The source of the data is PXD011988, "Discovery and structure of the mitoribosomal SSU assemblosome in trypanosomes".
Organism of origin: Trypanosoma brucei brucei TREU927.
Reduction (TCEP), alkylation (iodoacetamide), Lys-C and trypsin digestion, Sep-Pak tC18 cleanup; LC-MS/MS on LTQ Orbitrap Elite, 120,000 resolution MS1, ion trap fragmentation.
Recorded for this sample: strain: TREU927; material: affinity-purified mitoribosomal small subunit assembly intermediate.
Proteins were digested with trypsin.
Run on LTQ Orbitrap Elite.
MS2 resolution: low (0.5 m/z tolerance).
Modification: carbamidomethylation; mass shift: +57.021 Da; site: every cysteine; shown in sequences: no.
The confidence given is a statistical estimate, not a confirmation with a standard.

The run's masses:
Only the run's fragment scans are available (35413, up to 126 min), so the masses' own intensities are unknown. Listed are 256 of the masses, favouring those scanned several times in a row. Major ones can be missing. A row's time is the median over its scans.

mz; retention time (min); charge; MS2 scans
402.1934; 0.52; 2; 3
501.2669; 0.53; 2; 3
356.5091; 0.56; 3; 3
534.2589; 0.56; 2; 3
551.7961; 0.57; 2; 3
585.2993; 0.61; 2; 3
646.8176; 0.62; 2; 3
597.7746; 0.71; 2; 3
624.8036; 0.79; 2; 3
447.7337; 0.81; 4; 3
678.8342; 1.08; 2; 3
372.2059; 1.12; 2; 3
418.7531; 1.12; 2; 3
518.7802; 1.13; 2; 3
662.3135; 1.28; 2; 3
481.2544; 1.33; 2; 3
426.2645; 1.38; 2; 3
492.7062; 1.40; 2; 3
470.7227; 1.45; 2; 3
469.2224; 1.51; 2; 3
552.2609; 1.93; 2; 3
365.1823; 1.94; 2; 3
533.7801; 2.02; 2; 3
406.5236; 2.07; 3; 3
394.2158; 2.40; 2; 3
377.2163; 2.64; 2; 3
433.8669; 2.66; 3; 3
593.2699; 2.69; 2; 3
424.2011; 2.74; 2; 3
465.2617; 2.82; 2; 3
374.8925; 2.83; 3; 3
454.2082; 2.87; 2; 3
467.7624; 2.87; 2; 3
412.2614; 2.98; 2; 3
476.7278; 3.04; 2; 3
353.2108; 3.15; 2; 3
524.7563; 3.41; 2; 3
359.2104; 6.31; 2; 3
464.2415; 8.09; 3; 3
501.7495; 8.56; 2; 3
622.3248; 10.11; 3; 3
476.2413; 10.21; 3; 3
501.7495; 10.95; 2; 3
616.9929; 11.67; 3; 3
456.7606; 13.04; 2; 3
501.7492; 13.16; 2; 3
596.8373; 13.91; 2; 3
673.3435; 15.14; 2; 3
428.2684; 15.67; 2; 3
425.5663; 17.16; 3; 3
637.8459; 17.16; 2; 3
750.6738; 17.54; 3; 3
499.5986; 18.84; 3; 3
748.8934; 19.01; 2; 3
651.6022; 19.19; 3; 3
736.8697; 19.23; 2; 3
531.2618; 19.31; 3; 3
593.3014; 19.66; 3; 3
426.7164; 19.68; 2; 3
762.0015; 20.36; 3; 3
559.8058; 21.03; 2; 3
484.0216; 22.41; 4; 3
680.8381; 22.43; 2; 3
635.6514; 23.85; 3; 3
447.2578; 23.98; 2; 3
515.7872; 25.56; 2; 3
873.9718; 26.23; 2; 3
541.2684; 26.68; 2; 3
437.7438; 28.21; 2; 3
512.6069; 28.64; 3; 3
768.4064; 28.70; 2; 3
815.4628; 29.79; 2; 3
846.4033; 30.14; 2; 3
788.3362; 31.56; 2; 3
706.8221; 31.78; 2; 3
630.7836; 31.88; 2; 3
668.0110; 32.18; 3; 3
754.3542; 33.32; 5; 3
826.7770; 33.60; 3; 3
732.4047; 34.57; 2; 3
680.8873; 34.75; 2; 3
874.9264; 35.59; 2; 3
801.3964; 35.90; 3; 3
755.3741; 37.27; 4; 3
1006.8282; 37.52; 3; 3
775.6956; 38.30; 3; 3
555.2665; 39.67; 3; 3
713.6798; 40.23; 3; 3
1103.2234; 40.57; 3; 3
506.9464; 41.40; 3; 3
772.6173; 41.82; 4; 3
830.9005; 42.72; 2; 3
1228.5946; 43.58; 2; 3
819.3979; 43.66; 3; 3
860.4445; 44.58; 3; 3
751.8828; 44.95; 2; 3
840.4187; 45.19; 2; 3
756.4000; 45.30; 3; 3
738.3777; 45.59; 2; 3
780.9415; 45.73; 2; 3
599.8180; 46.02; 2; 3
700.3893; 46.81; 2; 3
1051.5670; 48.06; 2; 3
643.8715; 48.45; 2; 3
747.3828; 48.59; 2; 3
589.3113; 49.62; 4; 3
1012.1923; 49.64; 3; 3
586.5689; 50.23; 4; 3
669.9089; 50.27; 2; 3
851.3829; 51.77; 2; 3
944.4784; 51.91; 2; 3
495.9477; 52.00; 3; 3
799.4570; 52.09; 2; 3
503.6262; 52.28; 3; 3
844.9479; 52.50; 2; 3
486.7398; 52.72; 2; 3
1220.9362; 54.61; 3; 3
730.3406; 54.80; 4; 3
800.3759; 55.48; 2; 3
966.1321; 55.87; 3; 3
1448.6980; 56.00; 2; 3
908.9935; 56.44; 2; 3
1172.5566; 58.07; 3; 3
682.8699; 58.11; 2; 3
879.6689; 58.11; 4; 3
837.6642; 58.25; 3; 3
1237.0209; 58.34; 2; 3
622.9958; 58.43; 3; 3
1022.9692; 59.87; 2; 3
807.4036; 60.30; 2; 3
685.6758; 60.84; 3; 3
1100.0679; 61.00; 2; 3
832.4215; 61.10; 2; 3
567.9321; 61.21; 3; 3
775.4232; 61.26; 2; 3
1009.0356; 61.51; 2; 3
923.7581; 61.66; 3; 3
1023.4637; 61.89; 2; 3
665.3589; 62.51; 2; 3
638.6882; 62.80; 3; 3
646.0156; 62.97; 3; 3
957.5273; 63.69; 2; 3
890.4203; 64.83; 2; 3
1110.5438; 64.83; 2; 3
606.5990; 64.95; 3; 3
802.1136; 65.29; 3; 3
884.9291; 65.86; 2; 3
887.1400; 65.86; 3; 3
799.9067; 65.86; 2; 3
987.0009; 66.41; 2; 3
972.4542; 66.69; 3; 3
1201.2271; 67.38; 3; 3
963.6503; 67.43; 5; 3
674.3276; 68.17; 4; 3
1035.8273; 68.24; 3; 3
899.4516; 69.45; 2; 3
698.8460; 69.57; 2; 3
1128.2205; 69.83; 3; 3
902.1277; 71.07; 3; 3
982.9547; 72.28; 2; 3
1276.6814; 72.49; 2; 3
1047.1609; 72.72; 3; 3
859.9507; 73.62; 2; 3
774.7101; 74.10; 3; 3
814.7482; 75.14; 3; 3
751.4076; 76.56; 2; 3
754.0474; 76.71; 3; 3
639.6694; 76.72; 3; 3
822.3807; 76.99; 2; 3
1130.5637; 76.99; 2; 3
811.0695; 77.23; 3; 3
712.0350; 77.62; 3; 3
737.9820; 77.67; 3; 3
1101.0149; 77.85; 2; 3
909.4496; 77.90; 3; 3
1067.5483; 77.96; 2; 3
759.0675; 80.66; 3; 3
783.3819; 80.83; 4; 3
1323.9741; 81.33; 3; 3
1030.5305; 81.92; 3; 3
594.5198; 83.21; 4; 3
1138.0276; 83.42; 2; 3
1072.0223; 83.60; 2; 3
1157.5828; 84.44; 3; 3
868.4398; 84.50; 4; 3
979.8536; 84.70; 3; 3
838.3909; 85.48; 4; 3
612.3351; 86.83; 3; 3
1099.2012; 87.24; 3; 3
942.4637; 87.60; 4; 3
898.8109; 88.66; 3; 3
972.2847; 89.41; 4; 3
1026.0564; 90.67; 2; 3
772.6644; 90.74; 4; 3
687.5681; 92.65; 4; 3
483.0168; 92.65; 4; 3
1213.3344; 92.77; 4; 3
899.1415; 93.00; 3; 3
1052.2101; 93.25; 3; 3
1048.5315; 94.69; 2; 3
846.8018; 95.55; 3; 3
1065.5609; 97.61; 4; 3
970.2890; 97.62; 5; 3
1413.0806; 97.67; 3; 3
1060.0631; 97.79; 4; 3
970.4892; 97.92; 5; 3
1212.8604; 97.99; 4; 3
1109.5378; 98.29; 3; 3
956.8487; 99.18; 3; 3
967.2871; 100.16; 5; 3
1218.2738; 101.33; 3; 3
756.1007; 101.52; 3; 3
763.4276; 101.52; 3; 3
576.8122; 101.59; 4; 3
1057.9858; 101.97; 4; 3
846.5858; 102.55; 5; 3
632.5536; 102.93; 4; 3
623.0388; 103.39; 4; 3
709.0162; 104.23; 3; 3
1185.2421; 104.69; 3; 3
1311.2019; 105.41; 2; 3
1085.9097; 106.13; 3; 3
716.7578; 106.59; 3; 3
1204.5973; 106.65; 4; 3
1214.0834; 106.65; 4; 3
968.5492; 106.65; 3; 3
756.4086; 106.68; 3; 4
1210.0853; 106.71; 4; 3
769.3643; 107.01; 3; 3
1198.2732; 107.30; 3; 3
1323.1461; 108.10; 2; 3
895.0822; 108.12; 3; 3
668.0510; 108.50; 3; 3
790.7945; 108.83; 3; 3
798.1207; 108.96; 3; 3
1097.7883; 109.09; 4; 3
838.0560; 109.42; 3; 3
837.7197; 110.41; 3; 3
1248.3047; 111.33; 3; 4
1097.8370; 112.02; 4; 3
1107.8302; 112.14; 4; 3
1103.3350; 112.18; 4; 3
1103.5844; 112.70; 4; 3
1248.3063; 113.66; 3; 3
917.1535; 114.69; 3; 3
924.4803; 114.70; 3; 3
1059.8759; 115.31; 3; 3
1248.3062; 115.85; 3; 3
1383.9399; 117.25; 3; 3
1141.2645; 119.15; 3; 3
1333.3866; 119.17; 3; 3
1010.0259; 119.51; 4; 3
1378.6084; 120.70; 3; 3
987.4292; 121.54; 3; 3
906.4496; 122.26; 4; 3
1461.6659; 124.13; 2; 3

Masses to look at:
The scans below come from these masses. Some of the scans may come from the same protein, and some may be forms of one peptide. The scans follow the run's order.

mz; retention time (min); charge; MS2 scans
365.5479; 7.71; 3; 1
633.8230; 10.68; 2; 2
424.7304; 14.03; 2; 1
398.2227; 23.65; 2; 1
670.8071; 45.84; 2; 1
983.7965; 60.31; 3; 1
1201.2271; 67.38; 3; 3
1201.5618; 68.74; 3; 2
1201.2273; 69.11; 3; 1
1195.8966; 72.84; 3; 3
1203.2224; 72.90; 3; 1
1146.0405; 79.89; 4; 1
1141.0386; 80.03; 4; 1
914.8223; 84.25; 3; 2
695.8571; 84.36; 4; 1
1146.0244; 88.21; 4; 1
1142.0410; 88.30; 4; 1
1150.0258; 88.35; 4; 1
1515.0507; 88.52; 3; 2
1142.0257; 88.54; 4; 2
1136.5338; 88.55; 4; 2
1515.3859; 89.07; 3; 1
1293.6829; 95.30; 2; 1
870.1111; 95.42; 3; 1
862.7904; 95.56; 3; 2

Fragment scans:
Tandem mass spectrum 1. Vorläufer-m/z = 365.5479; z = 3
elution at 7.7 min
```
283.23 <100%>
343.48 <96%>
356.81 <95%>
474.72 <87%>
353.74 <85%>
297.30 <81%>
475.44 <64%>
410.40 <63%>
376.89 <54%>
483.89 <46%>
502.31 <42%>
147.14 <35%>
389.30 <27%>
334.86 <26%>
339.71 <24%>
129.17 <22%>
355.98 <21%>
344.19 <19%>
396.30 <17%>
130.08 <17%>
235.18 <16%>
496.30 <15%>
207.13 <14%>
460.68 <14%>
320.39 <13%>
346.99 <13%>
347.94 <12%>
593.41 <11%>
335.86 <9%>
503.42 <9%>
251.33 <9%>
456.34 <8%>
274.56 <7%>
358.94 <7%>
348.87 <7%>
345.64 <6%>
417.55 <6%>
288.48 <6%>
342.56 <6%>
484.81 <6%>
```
Call: GRELHLLEK
Match probability: 0.99
Protein: Uncharacterized protein (Tb11.02.0600, Q386K1)
Ion assignments:
ion	m/z
y1-H2O	129.17
y1	147.14
b5^2	297.30
y5^2	320.39
b6^2	353.74
y6^2	376.89
y3	389.30
b7^2	410.40
b4	456.34
b8^2	474.72
y4	502.31
y4 13C	503.42
b5	593.41

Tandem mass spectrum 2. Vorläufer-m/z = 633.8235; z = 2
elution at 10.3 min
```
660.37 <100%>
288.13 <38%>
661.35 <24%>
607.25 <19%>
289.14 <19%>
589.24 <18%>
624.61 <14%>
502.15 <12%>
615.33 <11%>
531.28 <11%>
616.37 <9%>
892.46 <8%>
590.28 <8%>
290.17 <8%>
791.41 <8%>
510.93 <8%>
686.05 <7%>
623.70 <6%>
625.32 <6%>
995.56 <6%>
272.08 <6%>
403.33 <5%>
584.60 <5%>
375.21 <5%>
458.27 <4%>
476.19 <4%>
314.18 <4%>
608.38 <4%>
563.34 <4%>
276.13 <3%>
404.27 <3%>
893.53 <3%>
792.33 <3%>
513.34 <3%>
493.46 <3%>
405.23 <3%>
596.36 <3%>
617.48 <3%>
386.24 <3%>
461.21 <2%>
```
Call: VFQTMPPGHPR
Match probability: 0.99
Protein: Small ribosomal subunit protein mS29 (Tb06.3A7.780, Q585C2)
Ion assignments:
ion	m/z
y2	272.08
b3	375.21
b4-H2O	458.27
b4	476.19
y9^2	510.93
y5	563.34
b5-H2O	589.24
b5	607.25
b5 13C	608.38
precursor-H2O^2	624.61
y6	660.37
y6 13C	661.35
y7	791.41
y7 13C	792.33
y8	892.46
y8 13C	893.53
b9	995.56

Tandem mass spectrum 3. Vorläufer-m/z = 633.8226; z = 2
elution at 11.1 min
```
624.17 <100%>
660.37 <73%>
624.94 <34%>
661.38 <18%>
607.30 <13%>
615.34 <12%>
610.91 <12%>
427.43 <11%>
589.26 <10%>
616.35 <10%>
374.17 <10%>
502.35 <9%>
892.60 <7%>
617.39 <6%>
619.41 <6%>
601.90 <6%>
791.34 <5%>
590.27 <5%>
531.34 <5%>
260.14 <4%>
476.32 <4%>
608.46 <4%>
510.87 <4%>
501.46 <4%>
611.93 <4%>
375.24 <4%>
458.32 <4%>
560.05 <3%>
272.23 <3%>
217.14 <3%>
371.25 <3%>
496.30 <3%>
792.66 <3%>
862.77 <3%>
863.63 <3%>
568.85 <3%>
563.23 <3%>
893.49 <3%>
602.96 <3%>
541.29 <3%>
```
The same precursor as scan 2. Recurring here: scan 2's b4, b5, y2, y5, y6, y7, y8 and y9^2.
Call: VFQTMPPGHPR
Match probability: 0.99
Protein: Small ribosomal subunit protein mS29 (Tb06.3A7.780, Q585C2)
Ion assignments:
ion	m/z
y2	272.23
b4-H2O	458.32
b4	476.32
y9^2	510.87
y5	563.23
b5-H2O	589.26
b5	607.30
b5 13C	608.46
y6	660.37
y6 13C	661.38
y7	791.34
y8	892.60
y8 13C	893.49

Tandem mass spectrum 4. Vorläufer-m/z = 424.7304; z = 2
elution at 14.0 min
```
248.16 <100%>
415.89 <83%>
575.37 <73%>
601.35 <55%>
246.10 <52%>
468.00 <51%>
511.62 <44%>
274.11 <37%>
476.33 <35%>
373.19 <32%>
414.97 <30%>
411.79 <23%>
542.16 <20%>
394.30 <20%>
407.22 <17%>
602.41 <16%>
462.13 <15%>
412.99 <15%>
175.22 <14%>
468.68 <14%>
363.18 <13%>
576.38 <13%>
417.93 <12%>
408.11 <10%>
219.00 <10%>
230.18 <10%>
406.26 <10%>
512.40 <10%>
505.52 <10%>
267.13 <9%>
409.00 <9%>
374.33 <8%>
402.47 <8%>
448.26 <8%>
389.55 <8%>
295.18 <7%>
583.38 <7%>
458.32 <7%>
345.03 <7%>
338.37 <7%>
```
Call: CLVLDTK
Match probability: 0.99
Protein: Uncharacterized protein (Tb11.02.0600, Q386K1)
Ion assignments:
ion	m/z
y2-H2O	230.18
a2	246.10
y2	248.16
b2	274.11
y3	363.18
b3	373.19
b3 13C	374.33
precursor-H2O^2	415.89
y4	476.33
y5	575.37
y5 13C	576.38
b5-H2O	583.38
b5	601.35
b5 13C	602.41

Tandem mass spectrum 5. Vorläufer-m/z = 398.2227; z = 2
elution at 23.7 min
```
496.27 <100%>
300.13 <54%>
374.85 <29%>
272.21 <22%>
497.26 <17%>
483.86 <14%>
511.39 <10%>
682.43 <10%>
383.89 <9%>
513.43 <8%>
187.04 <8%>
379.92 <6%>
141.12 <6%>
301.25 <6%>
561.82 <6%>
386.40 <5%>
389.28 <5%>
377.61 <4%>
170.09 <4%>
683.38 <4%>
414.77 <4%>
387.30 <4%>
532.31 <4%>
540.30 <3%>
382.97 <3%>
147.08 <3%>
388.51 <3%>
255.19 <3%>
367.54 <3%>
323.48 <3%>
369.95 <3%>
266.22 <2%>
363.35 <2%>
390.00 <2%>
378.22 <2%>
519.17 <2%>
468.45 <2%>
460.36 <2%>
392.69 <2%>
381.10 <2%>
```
Call: unassigned

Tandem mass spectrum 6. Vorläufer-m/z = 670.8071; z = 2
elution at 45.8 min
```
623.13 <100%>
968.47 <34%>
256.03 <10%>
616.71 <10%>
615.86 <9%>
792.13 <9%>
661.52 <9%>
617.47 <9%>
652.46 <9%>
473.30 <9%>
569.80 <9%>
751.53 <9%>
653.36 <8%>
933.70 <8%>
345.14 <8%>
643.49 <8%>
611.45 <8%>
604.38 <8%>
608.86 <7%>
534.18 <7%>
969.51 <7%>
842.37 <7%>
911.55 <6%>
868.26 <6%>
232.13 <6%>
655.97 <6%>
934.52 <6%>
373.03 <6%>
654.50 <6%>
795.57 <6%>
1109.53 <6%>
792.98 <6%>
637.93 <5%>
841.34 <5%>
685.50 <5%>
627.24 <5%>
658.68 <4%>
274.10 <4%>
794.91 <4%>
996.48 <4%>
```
Call: DSAVGCFMQIGR
Match probability: 0.99
Protein: Uncharacterized protein (Tb11.02.0600, Q386K1)
Ion assignments:
ion	m/z
y2	232.13
b3-H2O	256.03
b3	274.10
b4	373.03
y4	473.30
y9^2	534.18
y10^2	569.80
y5	604.38
precursor-H2O^2	661.52
y6	751.53
b8	868.26
y7	911.55
y8	968.47
y8 13C	969.51
b9	996.48
b10	1109.53

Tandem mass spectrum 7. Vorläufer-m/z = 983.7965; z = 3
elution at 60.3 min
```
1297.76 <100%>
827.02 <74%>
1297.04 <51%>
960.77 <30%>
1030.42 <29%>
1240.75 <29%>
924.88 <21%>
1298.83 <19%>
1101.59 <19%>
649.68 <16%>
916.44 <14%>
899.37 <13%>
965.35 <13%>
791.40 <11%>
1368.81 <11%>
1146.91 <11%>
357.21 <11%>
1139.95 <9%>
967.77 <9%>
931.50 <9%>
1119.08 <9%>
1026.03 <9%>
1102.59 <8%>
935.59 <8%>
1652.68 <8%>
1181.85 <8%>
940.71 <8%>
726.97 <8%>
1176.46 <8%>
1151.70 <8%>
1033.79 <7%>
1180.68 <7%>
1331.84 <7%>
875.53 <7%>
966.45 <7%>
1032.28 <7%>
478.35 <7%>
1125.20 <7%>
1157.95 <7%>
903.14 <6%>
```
Call: MRPPVTCYTDACEAPVAMWDGAIPLK
Match probability: 0.90
Protein: Small ribosomal subunit protein mS29 (Tb06.3A7.780, Q585C2)
Ion assignments:
ion	m/z
y3 or a3	357.21
y12^2	649.68
b12^2	726.97
b13^2	791.40
b14^2	827.02
b15^2	875.53
y8	899.37
b16^2	924.88
b17^2	960.77
b18^2	1026.03
y9	1030.42
y10	1101.59
y10 13C	1102.59
b19^2	1119.08
b22^2	1240.75
b23^2	1297.04
y12	1297.76
y12 13C	1298.83
y24^2	1331.84
y13	1368.81
b14	1652.68

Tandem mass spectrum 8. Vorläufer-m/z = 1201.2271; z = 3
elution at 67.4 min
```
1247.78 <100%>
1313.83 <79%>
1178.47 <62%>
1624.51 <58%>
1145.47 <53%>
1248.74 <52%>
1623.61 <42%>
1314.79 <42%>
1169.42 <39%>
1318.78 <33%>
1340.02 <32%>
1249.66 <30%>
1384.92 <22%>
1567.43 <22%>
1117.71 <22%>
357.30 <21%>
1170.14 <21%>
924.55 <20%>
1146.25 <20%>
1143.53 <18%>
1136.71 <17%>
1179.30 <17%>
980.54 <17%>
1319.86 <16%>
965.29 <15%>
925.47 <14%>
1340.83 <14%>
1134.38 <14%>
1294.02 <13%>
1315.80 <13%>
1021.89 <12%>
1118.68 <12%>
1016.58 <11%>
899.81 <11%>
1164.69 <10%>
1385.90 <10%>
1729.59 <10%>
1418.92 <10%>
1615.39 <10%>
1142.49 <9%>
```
Call: SLAAMYMRPPVTCYTDACEAPVAM(ox)WDGAIPLK
Match probability: 0.90
Protein: Small ribosomal subunit protein mS29 (Tb06.3A7.780, Q585C2)
Ion assignments:
ion	m/z
y3	357.30
b8	924.55
b8 13C	925.47
b17^2	965.29
y10	1117.71
y20^2	1142.49
b20^2	1145.47
y12	1313.83
y12 13C	1314.79
b12	1318.78
b12 13C	1319.86
y24^2	1340.02
y13	1384.92
y13 13C	1385.90
b29^2	1623.61

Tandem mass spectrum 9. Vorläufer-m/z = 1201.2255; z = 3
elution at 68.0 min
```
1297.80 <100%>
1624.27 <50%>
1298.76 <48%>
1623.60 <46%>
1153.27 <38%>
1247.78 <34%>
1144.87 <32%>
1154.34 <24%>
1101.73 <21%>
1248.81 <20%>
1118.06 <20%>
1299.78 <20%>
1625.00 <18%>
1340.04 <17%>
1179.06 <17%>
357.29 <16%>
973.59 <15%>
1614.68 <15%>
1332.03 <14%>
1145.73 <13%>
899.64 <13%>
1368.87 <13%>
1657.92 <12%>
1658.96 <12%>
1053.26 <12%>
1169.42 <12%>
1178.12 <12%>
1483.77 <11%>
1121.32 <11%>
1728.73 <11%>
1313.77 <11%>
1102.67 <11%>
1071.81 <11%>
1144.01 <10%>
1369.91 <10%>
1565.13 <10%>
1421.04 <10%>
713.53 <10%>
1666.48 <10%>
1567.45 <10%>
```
Compared with scan 7, the neutral mass is about 652.29 Da heavier. The peaks in common include scan 7's y8, y10, y12, y13 and y24^2. Moved by the same mass, divided by the ion's charge: scan 7's b12^2 to 1053.26 (b18^2 here), b14^2 to 1153.27 (b20^2 here), b23^2 to 1623.60 (b29^2 here).
Call: SLAAMYM(ox)RPPVTCYTDACEAPVAMWDGAIPLK
Match probability: 0.55
Close rivals: SLAAM(ox)YMRPPVTCYTDACEAPVAMWDGAIPLK, probability 0.35
Too few site-determining ions to place the modification firmly.
Protein: Small ribosomal subunit protein mS29 (Tb06.3A7.780, Q585C2)
Ion assignments, assuming the first:
ion	m/z
y3	357.29
y7	713.53
y8	899.64
b18^2	1053.26
y10	1101.73
y10 13C	1102.67
b20-H2O^2	1144.01
b20^2	1153.27
y12	1297.80
y12 13C	1298.76
y24^2	1332.03
y13	1368.87
y13 13C	1369.91
y27^2	1565.13
b29^2	1623.60
y15 or b14	1657.92
b31^2	1728.73

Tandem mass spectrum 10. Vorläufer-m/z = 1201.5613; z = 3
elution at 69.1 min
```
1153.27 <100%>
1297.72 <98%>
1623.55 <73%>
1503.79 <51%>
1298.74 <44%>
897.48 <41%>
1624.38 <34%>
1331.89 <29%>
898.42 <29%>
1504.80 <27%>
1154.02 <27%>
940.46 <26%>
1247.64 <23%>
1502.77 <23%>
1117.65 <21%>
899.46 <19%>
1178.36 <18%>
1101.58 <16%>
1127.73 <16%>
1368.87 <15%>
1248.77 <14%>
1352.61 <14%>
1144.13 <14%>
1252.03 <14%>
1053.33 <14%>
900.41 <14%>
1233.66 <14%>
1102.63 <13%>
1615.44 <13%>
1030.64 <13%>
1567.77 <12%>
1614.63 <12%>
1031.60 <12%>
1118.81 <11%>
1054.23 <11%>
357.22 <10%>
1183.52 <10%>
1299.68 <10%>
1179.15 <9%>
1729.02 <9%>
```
Call: SLAAM(ox)YMRPPVTCYTDACEAPVAMWDGAIPLK with an M+1 precursor
Match probability: 0.40
Protein: Small ribosomal subunit protein mS29 (Tb06.3A7.780, Q585C2), if the peptide is right
Ion assignments:
ion	m/z
y3	357.22
b8	940.46
y9	1030.64
b18^2	1053.33
y10	1101.58
y10 13C	1102.63
b19^2	1117.65
b20-H2O^2	1144.13
b20^2	1153.27
b11	1233.66
y12	1297.72
y12 13C	1298.74
y24^2	1331.89
y13	1368.87
b26^2	1502.77
b29^2	1623.55

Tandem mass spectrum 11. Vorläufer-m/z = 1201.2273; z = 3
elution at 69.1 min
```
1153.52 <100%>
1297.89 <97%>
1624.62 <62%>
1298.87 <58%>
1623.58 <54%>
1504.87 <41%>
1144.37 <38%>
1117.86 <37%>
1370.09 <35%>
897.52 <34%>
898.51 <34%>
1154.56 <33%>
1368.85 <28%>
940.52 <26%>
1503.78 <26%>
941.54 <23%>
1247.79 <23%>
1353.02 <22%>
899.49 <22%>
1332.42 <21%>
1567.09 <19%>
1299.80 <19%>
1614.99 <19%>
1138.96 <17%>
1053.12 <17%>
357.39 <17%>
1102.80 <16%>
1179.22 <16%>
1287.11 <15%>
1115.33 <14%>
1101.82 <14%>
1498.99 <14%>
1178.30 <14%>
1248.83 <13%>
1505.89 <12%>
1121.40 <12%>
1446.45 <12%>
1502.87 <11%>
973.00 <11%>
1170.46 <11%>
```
Call: SLAAM(ox)YMRPPVTCYTDACEAPVAMWDGAIPLK
Match probability: 0.50
Close rivals: SLAAMYM(ox)RPPVTCYTDACEAPVAMWDGAIPLK, probability 0.40
Too few site-determining ions to place the modification firmly.
Protein: Small ribosomal subunit protein mS29 (Tb06.3A7.780, Q585C2)
Ion assignments, assuming the first:
ion	m/z
y3	357.39
b8	940.52
y18^2 or b17^2	973.00
b18^2	1053.12
y10	1101.82
b19^2	1117.86
y12	1297.89
y12 13C	1298.87
y13	1368.85
b26^2	1502.87
b28^2	1567.09
b29^2	1623.58

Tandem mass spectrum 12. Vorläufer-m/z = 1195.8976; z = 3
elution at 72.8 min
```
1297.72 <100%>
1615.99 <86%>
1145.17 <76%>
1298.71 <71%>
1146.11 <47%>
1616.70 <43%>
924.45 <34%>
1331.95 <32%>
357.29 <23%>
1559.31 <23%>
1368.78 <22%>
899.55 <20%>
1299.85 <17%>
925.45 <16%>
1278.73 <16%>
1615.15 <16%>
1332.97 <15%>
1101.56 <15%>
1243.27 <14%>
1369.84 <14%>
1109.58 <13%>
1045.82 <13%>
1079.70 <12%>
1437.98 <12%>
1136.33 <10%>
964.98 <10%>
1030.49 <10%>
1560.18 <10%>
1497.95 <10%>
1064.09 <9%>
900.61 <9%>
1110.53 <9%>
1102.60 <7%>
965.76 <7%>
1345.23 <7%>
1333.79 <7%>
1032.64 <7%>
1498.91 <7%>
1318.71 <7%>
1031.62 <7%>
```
Against scan 8, this peptide measures about 15.99 Da lighter. The peaks in common include that scan's b8, b12, b17^2, b20^2 and y3. Shifted by that mass, divided by the ion's charge: that scan's b29^2 to 1615.15, y10 to 1101.56, y12 to 1297.72, y13 to 1368.78, y24^2 to 1331.95.
Call: SLAAMYMRPPVTCYTDACEAPVAMWDGAIPLK
Match probability: 0.90
Protein: Small ribosomal subunit protein mS29 (Tb06.3A7.780, Q585C2)
Ion assignments:
ion	m/z
y3	357.29
y8	899.55
y8 13C	900.61
b8	924.45
b8 13C	925.45
b17^2	964.98
y9	1030.49
y9 13C	1031.62
y10	1101.56
y10 13C	1102.60
b19^2	1109.58
b20-H2O^2 or b20-NH3^2	1136.33
b20^2	1145.17
b22^2	1243.27
b23^2	1278.73
y12	1297.72
y12 13C	1298.71
b12	1318.71
y24^2	1331.95
y13	1368.78
y13 13C	1369.84
y14	1497.95
y14 13C	1498.91
b29^2	1615.15

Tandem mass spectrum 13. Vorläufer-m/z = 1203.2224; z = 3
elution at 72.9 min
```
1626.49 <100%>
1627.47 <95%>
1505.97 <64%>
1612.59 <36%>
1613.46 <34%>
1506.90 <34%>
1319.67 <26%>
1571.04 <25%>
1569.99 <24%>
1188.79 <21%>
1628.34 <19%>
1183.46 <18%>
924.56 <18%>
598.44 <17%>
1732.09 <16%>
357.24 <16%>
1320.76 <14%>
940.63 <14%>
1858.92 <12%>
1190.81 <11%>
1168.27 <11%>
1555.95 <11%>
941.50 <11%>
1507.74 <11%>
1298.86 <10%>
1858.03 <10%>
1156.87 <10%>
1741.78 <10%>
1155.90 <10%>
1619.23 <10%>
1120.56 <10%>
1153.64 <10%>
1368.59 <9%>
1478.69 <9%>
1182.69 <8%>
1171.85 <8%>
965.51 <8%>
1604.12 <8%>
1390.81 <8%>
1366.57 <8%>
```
Call: SLAAMYMRPPVTCYTDACEAPVAMWDGAIPLK with a sodium ion in place of a proton (+21.982 Da); the site is not settled
Match probability: 0.40
Protein: Small ribosomal subunit protein mS29 (Tb06.3A7.780, Q585C2), if the peptide is right
Ion assignments:
ion	m/z
y3	357.24
y6	598.44
b8	924.56
b19^2	1120.56
b20^2	1155.90
y11-H2O	1182.69
y13	1368.59
b13	1478.69
b26^2	1505.97
b28^2	1569.99
b29^2	1626.49
b16	1858.03
b16 13C	1858.92

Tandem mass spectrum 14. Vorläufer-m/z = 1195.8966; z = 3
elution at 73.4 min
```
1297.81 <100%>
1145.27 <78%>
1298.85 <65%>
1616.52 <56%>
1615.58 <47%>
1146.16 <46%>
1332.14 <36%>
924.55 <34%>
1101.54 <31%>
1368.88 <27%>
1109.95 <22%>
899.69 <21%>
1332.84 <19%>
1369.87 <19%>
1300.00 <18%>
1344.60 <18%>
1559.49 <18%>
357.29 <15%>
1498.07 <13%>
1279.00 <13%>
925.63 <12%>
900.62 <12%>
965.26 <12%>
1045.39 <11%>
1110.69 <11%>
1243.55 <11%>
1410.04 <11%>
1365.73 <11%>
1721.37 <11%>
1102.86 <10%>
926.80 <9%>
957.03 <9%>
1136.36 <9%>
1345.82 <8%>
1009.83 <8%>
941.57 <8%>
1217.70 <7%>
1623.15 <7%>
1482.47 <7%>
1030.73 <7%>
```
The same precursor as scan 12. Shared peaks include scan 12's b29^2, y3, y8, y9, y10, y12, y13 and y14.
Call: SLAAMYMRPPVTCYTDACEAPVAMWDGAIPLK
Match probability: 0.90
Protein: Small ribosomal subunit protein mS29 (Tb06.3A7.780, Q585C2)
Ion assignments:
ion	m/z
y3	357.29
y8	899.69
y8 13C	900.62
b8	924.55
b8 13C	925.63
b17^2	965.26
y9	1030.73
b18^2	1045.39
y10	1101.54
b19^2	1109.95
b20-H2O^2	1136.36
b20^2	1145.27
b11	1217.70
b22^2	1243.55
b23^2	1279.00
y12	1297.81
y12 13C	1298.85
y13	1368.88
y13 13C	1369.87
y25^2	1410.04
y14	1498.07
b29^2	1615.58

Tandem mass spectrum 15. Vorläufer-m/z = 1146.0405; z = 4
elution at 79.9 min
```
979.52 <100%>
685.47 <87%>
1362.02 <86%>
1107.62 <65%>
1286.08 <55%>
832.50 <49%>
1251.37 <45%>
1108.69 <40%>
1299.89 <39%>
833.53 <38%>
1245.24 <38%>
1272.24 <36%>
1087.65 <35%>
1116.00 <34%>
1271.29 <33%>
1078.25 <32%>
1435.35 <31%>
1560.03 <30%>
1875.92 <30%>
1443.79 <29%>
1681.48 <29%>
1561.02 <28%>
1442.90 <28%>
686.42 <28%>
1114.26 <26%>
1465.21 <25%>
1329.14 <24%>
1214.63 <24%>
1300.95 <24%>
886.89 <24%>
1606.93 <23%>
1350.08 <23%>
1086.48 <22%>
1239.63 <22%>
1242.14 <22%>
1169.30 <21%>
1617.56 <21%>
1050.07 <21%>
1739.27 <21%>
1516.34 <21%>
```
Call: TYSHPPQLTPTQLSFNDINSM(ox)YCVGNDELIQFFPEGLGGR plus a sodium ion in place of a proton (+21.982 Da), site not determined
Match probability: 0.40
Protein: Small ribosomal subunit protein mS29 (Tb06.3A7.780, Q585C2), if the peptide is right
Ion assignments:
ion	m/z
y7	685.47
y7 13C	686.42
y8	832.50
y9	979.52
b19^2	1078.25
y10	1107.62
y10 13C	1108.69
y22^2	1271.29
y28-H2O^2	1606.93
b29^2	1681.48

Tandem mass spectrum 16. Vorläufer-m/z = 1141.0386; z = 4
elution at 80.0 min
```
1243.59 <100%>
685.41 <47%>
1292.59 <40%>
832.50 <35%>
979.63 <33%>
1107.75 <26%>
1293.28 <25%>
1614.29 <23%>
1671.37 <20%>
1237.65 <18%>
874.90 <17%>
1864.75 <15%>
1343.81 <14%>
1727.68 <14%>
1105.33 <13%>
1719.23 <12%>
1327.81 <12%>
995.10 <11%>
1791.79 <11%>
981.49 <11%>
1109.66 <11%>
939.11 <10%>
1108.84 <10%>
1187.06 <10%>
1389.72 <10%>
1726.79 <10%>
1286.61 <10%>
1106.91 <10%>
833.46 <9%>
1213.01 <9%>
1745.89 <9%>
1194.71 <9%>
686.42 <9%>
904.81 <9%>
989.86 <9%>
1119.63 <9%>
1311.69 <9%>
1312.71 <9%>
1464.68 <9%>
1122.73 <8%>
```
Call: TYSHPPQLTPTQLSFNDINSM(ox)YCVGNDELIQFFPEGLGGR with an M+2 precursor
Match probability: 0.35
Close rivals: TYSHPPQLTPTQLSFNDIN(deam)SM(ox)YCVGNDELIQFFPEGLGGR with an M+1 precursor, probability 0.10; TYSHPPQLTPTQLSFN(deam)DINSM(ox)YCVGNDELIQFFPEGLGGR with an M+1 precursor, probability 0.10
The extra dalton could be deamidation or an isotope peak.
Protein: Small ribosomal subunit protein mS29 (Tb06.3A7.780, Q585C2), if the peptide is right
Ion assignments, assuming the first:
ion	m/z
y7	685.41
y7 13C	686.42
y8	832.50
y8 13C	833.46
y9	979.63
y10	1107.75
y10 13C	1108.84
b10	1122.73
b13	1464.68
y30^2	1719.23
b30^2	1726.79
b32^2	1864.75

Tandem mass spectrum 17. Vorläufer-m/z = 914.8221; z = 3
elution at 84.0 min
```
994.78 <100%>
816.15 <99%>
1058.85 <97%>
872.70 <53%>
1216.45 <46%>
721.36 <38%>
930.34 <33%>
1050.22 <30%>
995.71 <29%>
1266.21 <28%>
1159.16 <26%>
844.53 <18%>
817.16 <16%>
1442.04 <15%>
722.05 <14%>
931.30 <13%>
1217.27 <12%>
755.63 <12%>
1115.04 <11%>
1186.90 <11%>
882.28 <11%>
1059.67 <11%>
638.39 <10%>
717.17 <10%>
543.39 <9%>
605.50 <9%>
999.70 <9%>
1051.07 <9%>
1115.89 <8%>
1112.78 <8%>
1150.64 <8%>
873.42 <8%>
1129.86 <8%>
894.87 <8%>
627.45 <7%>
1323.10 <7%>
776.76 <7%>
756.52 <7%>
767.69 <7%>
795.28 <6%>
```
Call: VLVDSLQEDLPTPFALMGISLDGRR
Match probability: 0.90
Protein: Uncharacterized protein (Tb11.02.0600, Q386K1)
Ion assignments:
ion	m/z
b11^2	605.50
b6	627.45
y13^2	717.17
b7	755.63
b7 13C	756.52
y14^2	767.69
y15^2	816.15
y23^3	844.53
y16^2	872.70
y8	873.42
y17^2	930.34
y18^2	994.78
b9	999.70
y19^2	1058.85
b10	1112.78
y20^2	1115.04
y22^2	1216.45

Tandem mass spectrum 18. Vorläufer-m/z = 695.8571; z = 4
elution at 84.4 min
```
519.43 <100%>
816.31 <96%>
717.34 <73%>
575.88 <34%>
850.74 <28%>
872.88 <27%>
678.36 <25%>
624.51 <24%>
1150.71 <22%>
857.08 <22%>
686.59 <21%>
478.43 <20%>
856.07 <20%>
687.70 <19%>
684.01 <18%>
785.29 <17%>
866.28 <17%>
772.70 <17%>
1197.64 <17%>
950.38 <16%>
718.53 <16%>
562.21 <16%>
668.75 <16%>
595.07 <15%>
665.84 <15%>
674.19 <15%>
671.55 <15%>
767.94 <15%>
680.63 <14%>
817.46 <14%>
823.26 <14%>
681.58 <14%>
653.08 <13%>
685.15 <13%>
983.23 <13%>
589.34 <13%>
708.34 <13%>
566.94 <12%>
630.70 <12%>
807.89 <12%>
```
Call: VLVDSLQEDLPTPFALMGISLDGRR and a potassium ion in place of a proton (+37.956 Da), position not fixed by the fragments
Match probability: 0.35
Protein: Uncharacterized protein (Tb11.02.0600, Q386K1), if the peptide is right
Ion assignments:
ion	m/z
y13^3	478.43
b9^2	519.43
b10^2	575.88
y11^2	595.07
b12-H2O^2	665.84
y12^2	668.75
y13^2	717.34
y7 or y15^2	816.31
y23^3	857.08
y16^2	872.88
b18^2	983.23
b10	1150.71

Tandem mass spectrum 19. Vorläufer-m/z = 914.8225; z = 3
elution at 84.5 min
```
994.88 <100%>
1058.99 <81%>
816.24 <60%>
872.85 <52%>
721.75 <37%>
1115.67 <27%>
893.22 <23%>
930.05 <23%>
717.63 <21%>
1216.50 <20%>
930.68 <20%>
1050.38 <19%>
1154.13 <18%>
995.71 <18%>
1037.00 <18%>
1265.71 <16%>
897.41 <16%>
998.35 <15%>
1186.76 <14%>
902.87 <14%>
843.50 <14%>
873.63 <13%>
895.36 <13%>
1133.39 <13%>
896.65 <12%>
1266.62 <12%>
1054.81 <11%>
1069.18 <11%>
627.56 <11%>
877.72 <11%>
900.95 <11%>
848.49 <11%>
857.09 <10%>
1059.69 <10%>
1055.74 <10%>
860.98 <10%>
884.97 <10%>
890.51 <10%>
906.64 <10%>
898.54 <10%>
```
Same precursor as scan 17. The peaks in common include scan 17's b6, y16^2, y17^2, y18^2, y19^2 and y22^2.
Call: VLVDSLQEDLPTPFALMGISLDGRR
Match probability: 0.90
Protein: Uncharacterized protein (Tb11.02.0600, Q386K1)
Ion assignments:
ion	m/z
b6	627.56
y15^2 or y7	816.24
b16-H2O^2	860.98
y16^2	872.85
y17^2	930.05
y18^2	994.88
y19^2	1058.99
y22^2	1216.50
y23^2	1265.71

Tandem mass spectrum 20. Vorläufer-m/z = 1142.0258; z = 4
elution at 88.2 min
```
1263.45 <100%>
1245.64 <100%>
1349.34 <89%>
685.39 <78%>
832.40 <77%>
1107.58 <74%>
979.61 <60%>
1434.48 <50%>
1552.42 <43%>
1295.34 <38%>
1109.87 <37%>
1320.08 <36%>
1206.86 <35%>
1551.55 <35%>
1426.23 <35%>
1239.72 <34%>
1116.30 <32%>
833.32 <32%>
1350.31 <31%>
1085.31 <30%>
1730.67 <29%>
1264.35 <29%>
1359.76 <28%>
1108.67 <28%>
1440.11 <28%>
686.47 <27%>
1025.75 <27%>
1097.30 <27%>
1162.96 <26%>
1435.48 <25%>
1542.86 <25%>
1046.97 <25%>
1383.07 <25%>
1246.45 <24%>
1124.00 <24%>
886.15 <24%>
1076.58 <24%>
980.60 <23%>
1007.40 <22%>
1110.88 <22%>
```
Call: TYSHPPQLTPTQLSFNDINSMYCVGNDELIQFFPEGLGGR, carrying a sodium ion in place of a proton (+21.982 Da) at an undetermined site
Match probability: 0.40
Protein: Small ribosomal subunit protein mS29 (Tb06.3A7.780, Q585C2), if the peptide is right
Ion assignments:
ion	m/z
y7	685.39
y7 13C	686.47
y8	832.40
y8 13C	833.32
y16^2	886.15
y9	979.61
y9 13C	980.60
y19^2	1097.30
y10	1107.58
y10 13C	1108.67
y20^2	1162.96
y22^2	1263.45
y23^2	1320.08
y25^2 or y38^3	1434.48
y27^2	1551.55
b27^2	1552.42

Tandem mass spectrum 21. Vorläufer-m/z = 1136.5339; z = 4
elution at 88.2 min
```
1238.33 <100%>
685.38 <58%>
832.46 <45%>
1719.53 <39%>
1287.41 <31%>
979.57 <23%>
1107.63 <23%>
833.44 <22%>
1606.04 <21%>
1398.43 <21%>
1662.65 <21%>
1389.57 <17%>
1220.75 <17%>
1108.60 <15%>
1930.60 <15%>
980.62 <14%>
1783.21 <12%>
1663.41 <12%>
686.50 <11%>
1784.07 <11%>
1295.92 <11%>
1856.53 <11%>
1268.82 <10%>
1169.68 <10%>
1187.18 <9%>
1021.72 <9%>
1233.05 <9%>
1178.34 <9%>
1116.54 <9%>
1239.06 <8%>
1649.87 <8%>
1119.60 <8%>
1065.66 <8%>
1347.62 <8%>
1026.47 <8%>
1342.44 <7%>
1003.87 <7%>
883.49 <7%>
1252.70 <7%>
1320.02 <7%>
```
Call: TYSHPPQLTPTQLSFNDINSMYCVGNDELIQFFPEGLGGR
Match probability: 0.90
Protein: Small ribosomal subunit protein mS29 (Tb06.3A7.780, Q585C2)
Ion assignments:
ion	m/z
y7	685.38
y7 13C	686.50
y8	832.46
y8 13C	833.44
y9	979.57
y9 13C	980.62
y10	1107.63
y10 13C	1108.60
b21-H2O^2	1178.34
b21^2	1187.18
y11	1220.75
b22^2	1268.82
b24^2	1398.43
b28^2	1606.04
b29^2	1662.65
b31^2	1783.21
b32^2	1856.53

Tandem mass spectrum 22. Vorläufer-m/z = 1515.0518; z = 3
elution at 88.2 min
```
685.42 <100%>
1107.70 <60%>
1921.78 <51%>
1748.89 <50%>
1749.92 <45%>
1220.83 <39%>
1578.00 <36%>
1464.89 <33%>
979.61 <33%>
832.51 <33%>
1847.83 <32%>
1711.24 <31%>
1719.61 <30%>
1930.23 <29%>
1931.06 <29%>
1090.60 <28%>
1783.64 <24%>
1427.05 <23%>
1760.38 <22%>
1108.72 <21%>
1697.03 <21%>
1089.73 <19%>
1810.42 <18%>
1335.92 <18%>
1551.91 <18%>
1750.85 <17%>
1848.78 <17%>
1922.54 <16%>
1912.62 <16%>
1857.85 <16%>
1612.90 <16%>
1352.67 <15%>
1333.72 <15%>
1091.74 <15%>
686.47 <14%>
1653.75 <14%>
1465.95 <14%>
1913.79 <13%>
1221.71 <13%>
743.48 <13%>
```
Same neutral mass as scan 21, in a different charge state and at about the same time. Shared peaks include scan 21's y7, y8, y9, y10 and y11.
Call: TYSHPPQLTPTQLSFNDINSMYCVGNDELIQFFPEGLGGR
Match probability: 0.90
Protein: Small ribosomal subunit protein mS29 (Tb06.3A7.780, Q585C2)
Ion assignments:
ion	m/z
y7	685.42
y7 13C	686.47
y8	832.51
y9	979.61
y10-H2O	1089.73
y10-NH3	1090.60
y10-NH3 13C	1091.74
y10	1107.70
y10 13C	1108.72
y11	1220.83
y11 13C	1221.71
b12-H2O or y12	1333.72
b25^2	1427.05
b13	1464.89
b13 13C	1465.95
b14	1551.91
y14	1578.00
y30^2	1711.24
y16	1748.89
y16 13C	1749.92
y32^2	1810.42
b33^2	1930.23

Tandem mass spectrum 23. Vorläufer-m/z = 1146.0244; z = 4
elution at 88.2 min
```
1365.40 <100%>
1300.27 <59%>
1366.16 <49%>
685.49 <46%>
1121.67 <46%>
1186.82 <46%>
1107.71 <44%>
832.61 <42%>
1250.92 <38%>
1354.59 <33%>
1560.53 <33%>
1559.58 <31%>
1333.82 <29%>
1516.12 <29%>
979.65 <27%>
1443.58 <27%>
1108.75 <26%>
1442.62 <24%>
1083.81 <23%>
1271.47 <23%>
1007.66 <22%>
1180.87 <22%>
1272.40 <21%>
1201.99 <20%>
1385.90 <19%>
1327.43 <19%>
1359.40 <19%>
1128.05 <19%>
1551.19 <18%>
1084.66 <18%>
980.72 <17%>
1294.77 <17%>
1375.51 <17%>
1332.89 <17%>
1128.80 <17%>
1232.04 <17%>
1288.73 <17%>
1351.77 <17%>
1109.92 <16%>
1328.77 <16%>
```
Call: TYSHPPQLTPTQLSFNDINSMYCVGNDELIQFFPEGLGGR with a calcium ion in place of two protons (+37.947 Da); the site is not settled
Match probability: 0.40
Protein: Small ribosomal subunit protein mS29 (Tb06.3A7.780, Q585C2), if the peptide is right
Ion assignments:
ion	m/z
y7	685.49
y8	832.61
y9	979.65
y9 13C	980.72
b9-H2O	1007.66
y10	1107.71
y10 13C	1108.75
b20^2	1121.67
y22^2	1271.47
y12	1333.82
b12	1351.77
y25^2	1442.62
y26^2	1516.12
y27^2	1559.58
b27^2	1560.53

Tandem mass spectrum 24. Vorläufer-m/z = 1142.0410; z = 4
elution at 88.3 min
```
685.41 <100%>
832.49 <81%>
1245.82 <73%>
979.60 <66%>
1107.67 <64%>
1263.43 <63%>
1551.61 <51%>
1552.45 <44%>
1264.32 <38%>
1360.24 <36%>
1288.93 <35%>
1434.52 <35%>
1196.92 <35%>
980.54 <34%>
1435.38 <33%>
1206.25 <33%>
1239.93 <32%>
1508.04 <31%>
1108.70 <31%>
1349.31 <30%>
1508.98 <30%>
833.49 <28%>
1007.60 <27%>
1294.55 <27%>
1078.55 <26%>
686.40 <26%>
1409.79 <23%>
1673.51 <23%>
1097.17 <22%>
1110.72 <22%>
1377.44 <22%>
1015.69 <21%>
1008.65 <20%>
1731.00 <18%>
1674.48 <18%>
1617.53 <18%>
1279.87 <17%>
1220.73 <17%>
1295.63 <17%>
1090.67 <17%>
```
Call: TYSHPPQLTPTQLSFNDINSMYCVGNDELIQFFPEGLGGR + a sodium ion in place of a proton (+21.982 Da) (site open)
Match probability: 0.40
Protein: Small ribosomal subunit protein mS29 (Tb06.3A7.780, Q585C2), if the peptide is right
Ion assignments:
ion	m/z
y7	685.41
y7 13C	686.40
y8	832.49
y8 13C	833.49
y9	979.60
y9 13C	980.54
b9-H2O	1007.60
b9-H2O 13C	1008.65
y18^2	1015.69
y10-NH3	1090.67
y19^2	1097.17
y10	1107.67
y10 13C	1108.70
y21^2	1206.25
y11	1220.73
y22^2	1263.43
y24^2	1377.44
y25^2 or y38^3	1434.52
y26^2	1508.04
y27^2 or b14	1551.61
b29^2	1673.51

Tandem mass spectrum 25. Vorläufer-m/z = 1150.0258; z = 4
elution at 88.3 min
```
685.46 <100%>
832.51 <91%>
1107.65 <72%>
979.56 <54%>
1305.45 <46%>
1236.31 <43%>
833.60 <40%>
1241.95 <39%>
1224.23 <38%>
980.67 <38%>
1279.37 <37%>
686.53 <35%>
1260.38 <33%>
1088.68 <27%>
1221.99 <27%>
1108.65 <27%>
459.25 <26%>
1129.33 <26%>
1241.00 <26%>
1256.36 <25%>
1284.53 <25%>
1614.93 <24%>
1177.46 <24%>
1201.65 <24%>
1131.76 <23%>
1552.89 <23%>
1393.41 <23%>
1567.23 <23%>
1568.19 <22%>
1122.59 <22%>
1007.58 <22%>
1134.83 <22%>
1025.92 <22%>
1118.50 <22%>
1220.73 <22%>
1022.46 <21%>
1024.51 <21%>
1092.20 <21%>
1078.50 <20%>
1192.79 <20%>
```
Call: TYSHPPQLTPTQLSFNDINSM(ox)YCVGNDELIQFFPEGLGGR and a potassium ion in place of a proton (+37.956 Da), position not fixed by the fragments
Match probability: 0.40
Protein: Small ribosomal subunit protein mS29 (Tb06.3A7.780, Q585C2), if the peptide is right
Ion assignments:
ion	m/z
y5	459.25
y7	685.46
y7 13C	686.53
y8	832.51
y8 13C	833.60
y9	979.56
y9 13C	980.67
b9-H2O	1007.58
b19^2	1078.50
y10	1107.65
y10 13C	1108.65
b10	1122.59
y11	1220.73
y21^2	1221.99
y22^2	1279.37
y24^2	1393.41
y27^2	1567.23
y28-H2O^2	1614.93

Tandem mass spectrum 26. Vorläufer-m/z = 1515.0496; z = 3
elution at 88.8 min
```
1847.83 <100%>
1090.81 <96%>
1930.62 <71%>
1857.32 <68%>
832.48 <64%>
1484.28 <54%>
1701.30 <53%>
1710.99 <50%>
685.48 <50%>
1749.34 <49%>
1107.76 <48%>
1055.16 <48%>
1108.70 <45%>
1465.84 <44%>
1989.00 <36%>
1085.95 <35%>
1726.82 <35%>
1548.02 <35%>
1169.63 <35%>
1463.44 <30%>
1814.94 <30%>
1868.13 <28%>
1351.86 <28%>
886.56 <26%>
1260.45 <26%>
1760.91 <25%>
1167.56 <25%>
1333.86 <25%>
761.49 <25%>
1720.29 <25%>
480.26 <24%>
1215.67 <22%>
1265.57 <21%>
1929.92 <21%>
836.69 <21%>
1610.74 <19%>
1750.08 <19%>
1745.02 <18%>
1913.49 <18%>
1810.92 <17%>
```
Same precursor as scan 22. Recurring here: that scan's b33^2, y7, y8, y10 and y16.
Call: TYSHPPQLTPTQLSFNDINSMYCVGNDELIQFFPEGLGGR
Match probability: 0.90
Protein: Small ribosomal subunit protein mS29 (Tb06.3A7.780, Q585C2)
Ion assignments:
ion	m/z
y7	685.48
y8	832.48
y10	1107.76
y12	1333.86
b12	1351.86
y16	1749.34
y17 or b32-H2O^2	1847.83
b33^2	1929.92

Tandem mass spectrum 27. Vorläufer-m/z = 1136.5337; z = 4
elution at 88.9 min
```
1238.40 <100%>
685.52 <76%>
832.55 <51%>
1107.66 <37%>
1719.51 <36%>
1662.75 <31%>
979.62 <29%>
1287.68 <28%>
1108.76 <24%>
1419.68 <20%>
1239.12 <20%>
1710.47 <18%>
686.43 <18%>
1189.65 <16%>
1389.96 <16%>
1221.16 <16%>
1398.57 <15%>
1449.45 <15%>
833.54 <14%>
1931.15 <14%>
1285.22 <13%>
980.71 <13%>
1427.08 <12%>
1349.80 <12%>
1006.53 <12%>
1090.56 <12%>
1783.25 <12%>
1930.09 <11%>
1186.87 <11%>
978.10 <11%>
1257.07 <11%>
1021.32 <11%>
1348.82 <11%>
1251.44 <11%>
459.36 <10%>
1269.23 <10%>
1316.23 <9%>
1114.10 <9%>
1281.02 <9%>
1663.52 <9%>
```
Same precursor as scan 21. The peaks in common include that scan's b24^2, b29^2, b31^2, y7, y8, y9 and y10.
Call: TYSHPPQLTPTQLSFNDINSMYCVGNDELIQFFPEGLGGR
Match probability: 0.90
Protein: Small ribosomal subunit protein mS29 (Tb06.3A7.780, Q585C2)
Ion assignments:
ion	m/z
y5	459.36
y7	685.52
y7 13C	686.43
y8	832.55
y8 13C	833.54
y9	979.62
y9 13C	980.71
b18^2	1021.32
y10-NH3	1090.56
y10	1107.66
y10 13C	1108.76
b23^2	1348.82
b24^2	1398.57
b25^2 or y38^3	1427.08
b29^2	1662.75
b31^2	1783.25
b33^2	1930.09

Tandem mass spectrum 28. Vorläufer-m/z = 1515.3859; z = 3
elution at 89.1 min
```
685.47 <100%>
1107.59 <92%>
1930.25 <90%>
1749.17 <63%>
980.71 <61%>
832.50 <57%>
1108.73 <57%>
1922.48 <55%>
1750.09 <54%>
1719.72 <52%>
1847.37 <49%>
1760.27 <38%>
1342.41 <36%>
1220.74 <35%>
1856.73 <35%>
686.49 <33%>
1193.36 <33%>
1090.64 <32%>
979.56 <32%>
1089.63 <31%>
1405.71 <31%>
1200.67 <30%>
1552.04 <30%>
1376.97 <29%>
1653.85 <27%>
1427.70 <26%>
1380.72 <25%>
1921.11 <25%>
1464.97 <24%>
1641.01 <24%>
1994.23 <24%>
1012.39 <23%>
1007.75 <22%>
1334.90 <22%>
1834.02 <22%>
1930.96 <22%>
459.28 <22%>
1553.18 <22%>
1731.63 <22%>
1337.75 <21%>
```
Call: TYSHPPQLTPTQLSFNDINSMYCVGN(deam)DELIQFFPEGLGGR
Match probability: 0.30
Close rivals: TYSHPPQLTPTQLSFNDIN(deam)SMYCVGNDELIQFFPEGLGGR, probability 0.20; TYSHPPQLTPTQLSFN(deam)DINSMYCVGNDELIQFFPEGLGGR, probability 0.15; TYSHPPQLTPTQLSFNDINSMYCVGNDELIQFFPEGLGGR with an M+1 precursor, probability 0.15
Protein: Small ribosomal subunit protein mS29 (Tb06.3A7.780, Q585C2), if the peptide is right
Ion assignments, assuming the first:
ion	m/z
y5	459.28
y7	685.47
y7 13C	686.49
y8	832.50
y9	979.56
y10-H2O	1089.63
y10-NH3	1090.64
y10	1107.59
y10 13C	1108.73
y11	1220.74
y38^3	1427.70
b13	1464.97
b29-H2O^2	1653.85
b30^2	1719.72
y31^2	1760.27
b32^2	1856.73
b33^2	1930.25

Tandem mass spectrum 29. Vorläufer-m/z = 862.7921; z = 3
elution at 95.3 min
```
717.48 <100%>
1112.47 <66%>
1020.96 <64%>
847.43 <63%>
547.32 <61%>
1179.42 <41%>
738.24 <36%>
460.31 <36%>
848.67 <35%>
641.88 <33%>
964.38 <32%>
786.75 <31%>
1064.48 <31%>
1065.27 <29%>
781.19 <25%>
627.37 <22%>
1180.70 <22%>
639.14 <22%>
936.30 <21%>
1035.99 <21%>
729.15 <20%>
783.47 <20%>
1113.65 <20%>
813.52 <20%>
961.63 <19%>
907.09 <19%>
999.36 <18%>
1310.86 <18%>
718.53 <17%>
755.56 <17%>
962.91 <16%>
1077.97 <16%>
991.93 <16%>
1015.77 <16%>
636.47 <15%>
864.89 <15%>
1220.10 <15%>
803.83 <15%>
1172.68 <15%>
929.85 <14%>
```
Compared with scan 17, this peptide measures about 156.09 Da lighter. The peaks in common include scan 17's b6, b7, b9 and b10. Moved by the same mass, divided by the ion's charge: that scan's y8 to 717.48 (y7 here), y13^2 to 639.14 (y12^2 here), y15^2 to 738.24 (y14^2 here).
Call: VLVDSLQEDLPTPFALMGISLDGR
Match probability: 0.90
Protein: Uncharacterized protein (Tb11.02.0600, Q386K1)
Ion assignments:
ion	m/z
y4	460.31
y5	547.32
b6	627.37
y12^2	639.14
y7	717.48
y7 13C	718.53
y14-H2O^2	729.15
y14^2	738.24
b7	755.56
b15^2	813.52
y9	961.63
b18^2	964.38
b9	999.36
b19^2	1020.96
b20^2	1064.48
b10	1112.47
b10 13C	1113.65
y11	1179.42
b12	1310.86

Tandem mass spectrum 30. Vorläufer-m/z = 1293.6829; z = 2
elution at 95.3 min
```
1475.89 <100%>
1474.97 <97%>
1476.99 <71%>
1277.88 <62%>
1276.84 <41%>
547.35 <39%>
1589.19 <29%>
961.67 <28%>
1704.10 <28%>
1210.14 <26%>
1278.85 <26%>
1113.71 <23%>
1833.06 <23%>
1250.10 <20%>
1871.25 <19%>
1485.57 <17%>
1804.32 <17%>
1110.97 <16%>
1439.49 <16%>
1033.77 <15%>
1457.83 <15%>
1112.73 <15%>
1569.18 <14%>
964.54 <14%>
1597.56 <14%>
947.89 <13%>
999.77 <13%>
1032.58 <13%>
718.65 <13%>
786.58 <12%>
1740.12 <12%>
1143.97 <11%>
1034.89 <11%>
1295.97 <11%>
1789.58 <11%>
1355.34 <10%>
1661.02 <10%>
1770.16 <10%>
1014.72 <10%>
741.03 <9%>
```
The same neutral mass as scan 29, in a different charge state and at about the same time. Shared peaks include scan 29's b9, b10, y5 and y9.
Call: VLVDSLQEDLPTPFALMGISLDGR
Match probability: 0.90
Protein: Uncharacterized protein (Tb11.02.0600, Q386K1)
Ion assignments:
ion	m/z
y5	547.35
y9	961.67
b9	999.77
y10-H2O	1014.72
y10	1032.58
b10	1112.73
y12	1276.84
y14-NH3	1457.83
y14	1474.97
y14 13C	1475.89

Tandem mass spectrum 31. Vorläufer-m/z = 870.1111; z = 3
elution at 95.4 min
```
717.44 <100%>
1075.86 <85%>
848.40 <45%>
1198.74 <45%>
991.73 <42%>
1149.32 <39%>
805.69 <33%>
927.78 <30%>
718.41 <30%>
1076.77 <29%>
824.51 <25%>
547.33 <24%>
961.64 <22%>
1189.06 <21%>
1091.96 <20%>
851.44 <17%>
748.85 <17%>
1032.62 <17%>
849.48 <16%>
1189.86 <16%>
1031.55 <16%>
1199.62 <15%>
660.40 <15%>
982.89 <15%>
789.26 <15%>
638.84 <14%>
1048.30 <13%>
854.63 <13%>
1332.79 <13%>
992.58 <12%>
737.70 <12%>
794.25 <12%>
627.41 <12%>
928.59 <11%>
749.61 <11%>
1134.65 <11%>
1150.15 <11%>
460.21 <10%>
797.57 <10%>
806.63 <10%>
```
Relative to scan 29, the neutral mass is about 21.96 Da heavier. Recurring here: scan 29's b6, y4, y5, y7, y9 and y12^2. Moved by the same mass, divided by the ion's charge: that scan's b10 to 1134.65, b12 to 1332.79, b15^2 to 824.51, b19^2 to 1031.55.
Call: VLVDSLQEDLPTPFALMGISLDGR + a sodium ion in place of a proton (+21.982 Da) (site open)
Match probability: 0.90
Protein: Uncharacterized protein (Tb11.02.0600, Q386K1)
Ion assignments:
ion	m/z
y4	460.21
y5	547.33
b6	627.41
y12^2	638.84
y6	660.40
y7	717.44
y7 13C	718.41
b14^2	789.26
b15^2	824.51
y8	848.40
y8 13C	849.48
y17^2	927.78
y9	961.64
y18^2	991.73
b19^2	1031.55
y10	1032.62
y19^2	1048.30
y20^2	1091.96
b10	1134.65
y21^2	1149.32
b22^2	1189.06
y22^2	1198.74
b12	1332.79

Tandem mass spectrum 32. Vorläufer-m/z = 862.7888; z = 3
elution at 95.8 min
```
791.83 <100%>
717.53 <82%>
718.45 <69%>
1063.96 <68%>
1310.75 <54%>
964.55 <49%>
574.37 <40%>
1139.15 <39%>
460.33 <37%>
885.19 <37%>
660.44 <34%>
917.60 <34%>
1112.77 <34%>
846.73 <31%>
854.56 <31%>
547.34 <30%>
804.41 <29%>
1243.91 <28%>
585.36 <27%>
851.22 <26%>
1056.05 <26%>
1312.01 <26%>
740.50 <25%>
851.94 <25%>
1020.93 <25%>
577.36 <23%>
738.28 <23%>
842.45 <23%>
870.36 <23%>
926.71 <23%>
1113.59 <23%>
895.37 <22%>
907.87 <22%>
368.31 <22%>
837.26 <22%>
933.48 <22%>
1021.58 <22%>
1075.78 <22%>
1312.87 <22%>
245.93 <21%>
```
The same precursor as scan 29. Shared peaks include scan 29's b10, b12, b19^2, y4, y5, y7 and y14^2.
Call: VLVDSLQEDLPTPFALMGISLDGR
Match probability: 0.90
Protein: Uncharacterized protein (Tb11.02.0600, Q386K1)
Ion assignments:
ion	m/z
y4	460.33
y5	547.34
y6	660.44
y7	717.53
y14^2	738.28
b15-H2O^2	804.41
y16^2	851.94
b16^2	870.36
b17-H2O^2	926.71
b19^2	1020.93
b20^2	1063.96
b10	1112.77
b10 13C	1113.59
b12	1310.75

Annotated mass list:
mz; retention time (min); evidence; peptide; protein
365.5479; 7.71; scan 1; GRELHLLEK; Uncharacterized protein (Q386K1)
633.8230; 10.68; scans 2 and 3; VFQTMPPGHPR; Tb06.3A7.780
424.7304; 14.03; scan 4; CLVLDTK; Uncharacterized protein (Q386K1)
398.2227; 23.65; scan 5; unknown; -
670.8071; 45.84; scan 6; DSAVGCFMQIGR; Uncharacterized protein (Q386K1)
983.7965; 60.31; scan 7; MRPPVTCYTDACEAPVAMWDGAIPLK; Tb06.3A7.780
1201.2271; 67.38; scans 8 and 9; SLAAMYMRPPVTCYTDACEAPVAM(ox)WDGAIPLK; Tb06.3A7.780
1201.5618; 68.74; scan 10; SLAAM(ox)YMRPPVTCYTDACEAPVAMWDGAIPLK with an M+1 precursor (only a guess); Tb06.3A7.780, if the peptide is right
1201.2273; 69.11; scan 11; SLAAM(ox)YMRPPVTCYTDACEAPVAMWDGAIPLK (site uncertain); Tb06.3A7.780
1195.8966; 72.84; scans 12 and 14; SLAAMYMRPPVTCYTDACEAPVAMWDGAIPLK; Tb06.3A7.780
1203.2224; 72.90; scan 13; SLAAMYMRPPVTCYTDACEAPVAMWDGAIPLK with a sodium ion in place of a proton (+21.982 Da) (unlocalised) (only a guess); Tb06.3A7.780, if the peptide is right
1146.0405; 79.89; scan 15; TYSHPPQLTPTQLSFNDINSM(ox)YCVGNDELIQFFPEGLGGR with a sodium ion in place of a proton (+21.982 Da); the site is not settled (only a guess); Tb06.3A7.780, if the peptide is right
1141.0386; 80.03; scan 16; TYSHPPQLTPTQLSFNDINSM(ox)YCVGNDELIQFFPEGLGGR with an M+2 precursor (only a guess); Tb06.3A7.780, if the peptide is right
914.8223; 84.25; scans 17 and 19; VLVDSLQEDLPTPFALMGISLDGRR; Uncharacterized protein (Q386K1)
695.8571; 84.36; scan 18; VLVDSLQEDLPTPFALMGISLDGRR + a potassium ion in place of a proton (+37.956 Da) (site open) (only a guess); Uncharacterized protein (Q386K1), if the peptide is right
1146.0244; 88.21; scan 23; TYSHPPQLTPTQLSFNDINSMYCVGNDELIQFFPEGLGGR and a calcium ion in place of two protons (+37.947 Da), position not fixed by the fragments (only a guess); Tb06.3A7.780, if the peptide is right
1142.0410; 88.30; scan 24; TYSHPPQLTPTQLSFNDINSMYCVGNDELIQFFPEGLGGR with a sodium ion in place of a proton (+21.982 Da) (unlocalised) (only a guess); Tb06.3A7.780, if the peptide is right
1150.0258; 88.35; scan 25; TYSHPPQLTPTQLSFNDINSM(ox)YCVGNDELIQFFPEGLGGR + a potassium ion in place of a proton (+37.956 Da) (site open) (only a guess); Tb06.3A7.780, if the peptide is right
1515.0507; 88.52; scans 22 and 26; TYSHPPQLTPTQLSFNDINSMYCVGNDELIQFFPEGLGGR; Tb06.3A7.780
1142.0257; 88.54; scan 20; TYSHPPQLTPTQLSFNDINSMYCVGNDELIQFFPEGLGGR and a sodium ion in place of a proton (+21.982 Da), position not fixed by the fragments (only a guess); Tb06.3A7.780, if the peptide is right
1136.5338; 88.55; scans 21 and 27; TYSHPPQLTPTQLSFNDINSMYCVGNDELIQFFPEGLGGR; Tb06.3A7.780
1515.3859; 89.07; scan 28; TYSHPPQLTPTQLSFNDINSMYCVGN(deam)DELIQFFPEGLGGR (only a guess); Tb06.3A7.780, if the peptide is right
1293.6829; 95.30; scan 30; VLVDSLQEDLPTPFALMGISLDGR; Uncharacterized protein (Q386K1)
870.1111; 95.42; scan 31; VLVDSLQEDLPTPFALMGISLDGR and a sodium ion in place of a proton (+21.982 Da), position not fixed by the fragments; Uncharacterized protein (Q386K1)
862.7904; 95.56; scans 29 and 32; VLVDSLQEDLPTPFALMGISLDGR; Uncharacterized protein (Q386K1)

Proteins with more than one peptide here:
- Scans 1, 4, 6, 17, 19, 29, 30, 31 and 32: 5 peptides of Uncharacterized protein (Tb11.02.0600, Q386K1). These scans cover residues 16-24, 121-132 and 251-282 of its 362 residues. Scan 18 may belong here too.
- Scans 2, 3, 7, 8, 9, 11, 12, 14, 21, 22, 26 and 27: 4 peptides of Small ribosomal subunit protein mS29 (Tb06.3A7.780, Q585C2). These scans cover residues 9-40 and 57-107 of its 498 residues. Scans 10, 13, 15, 16, 20, 23, 24, 25 and 28 may belong here too.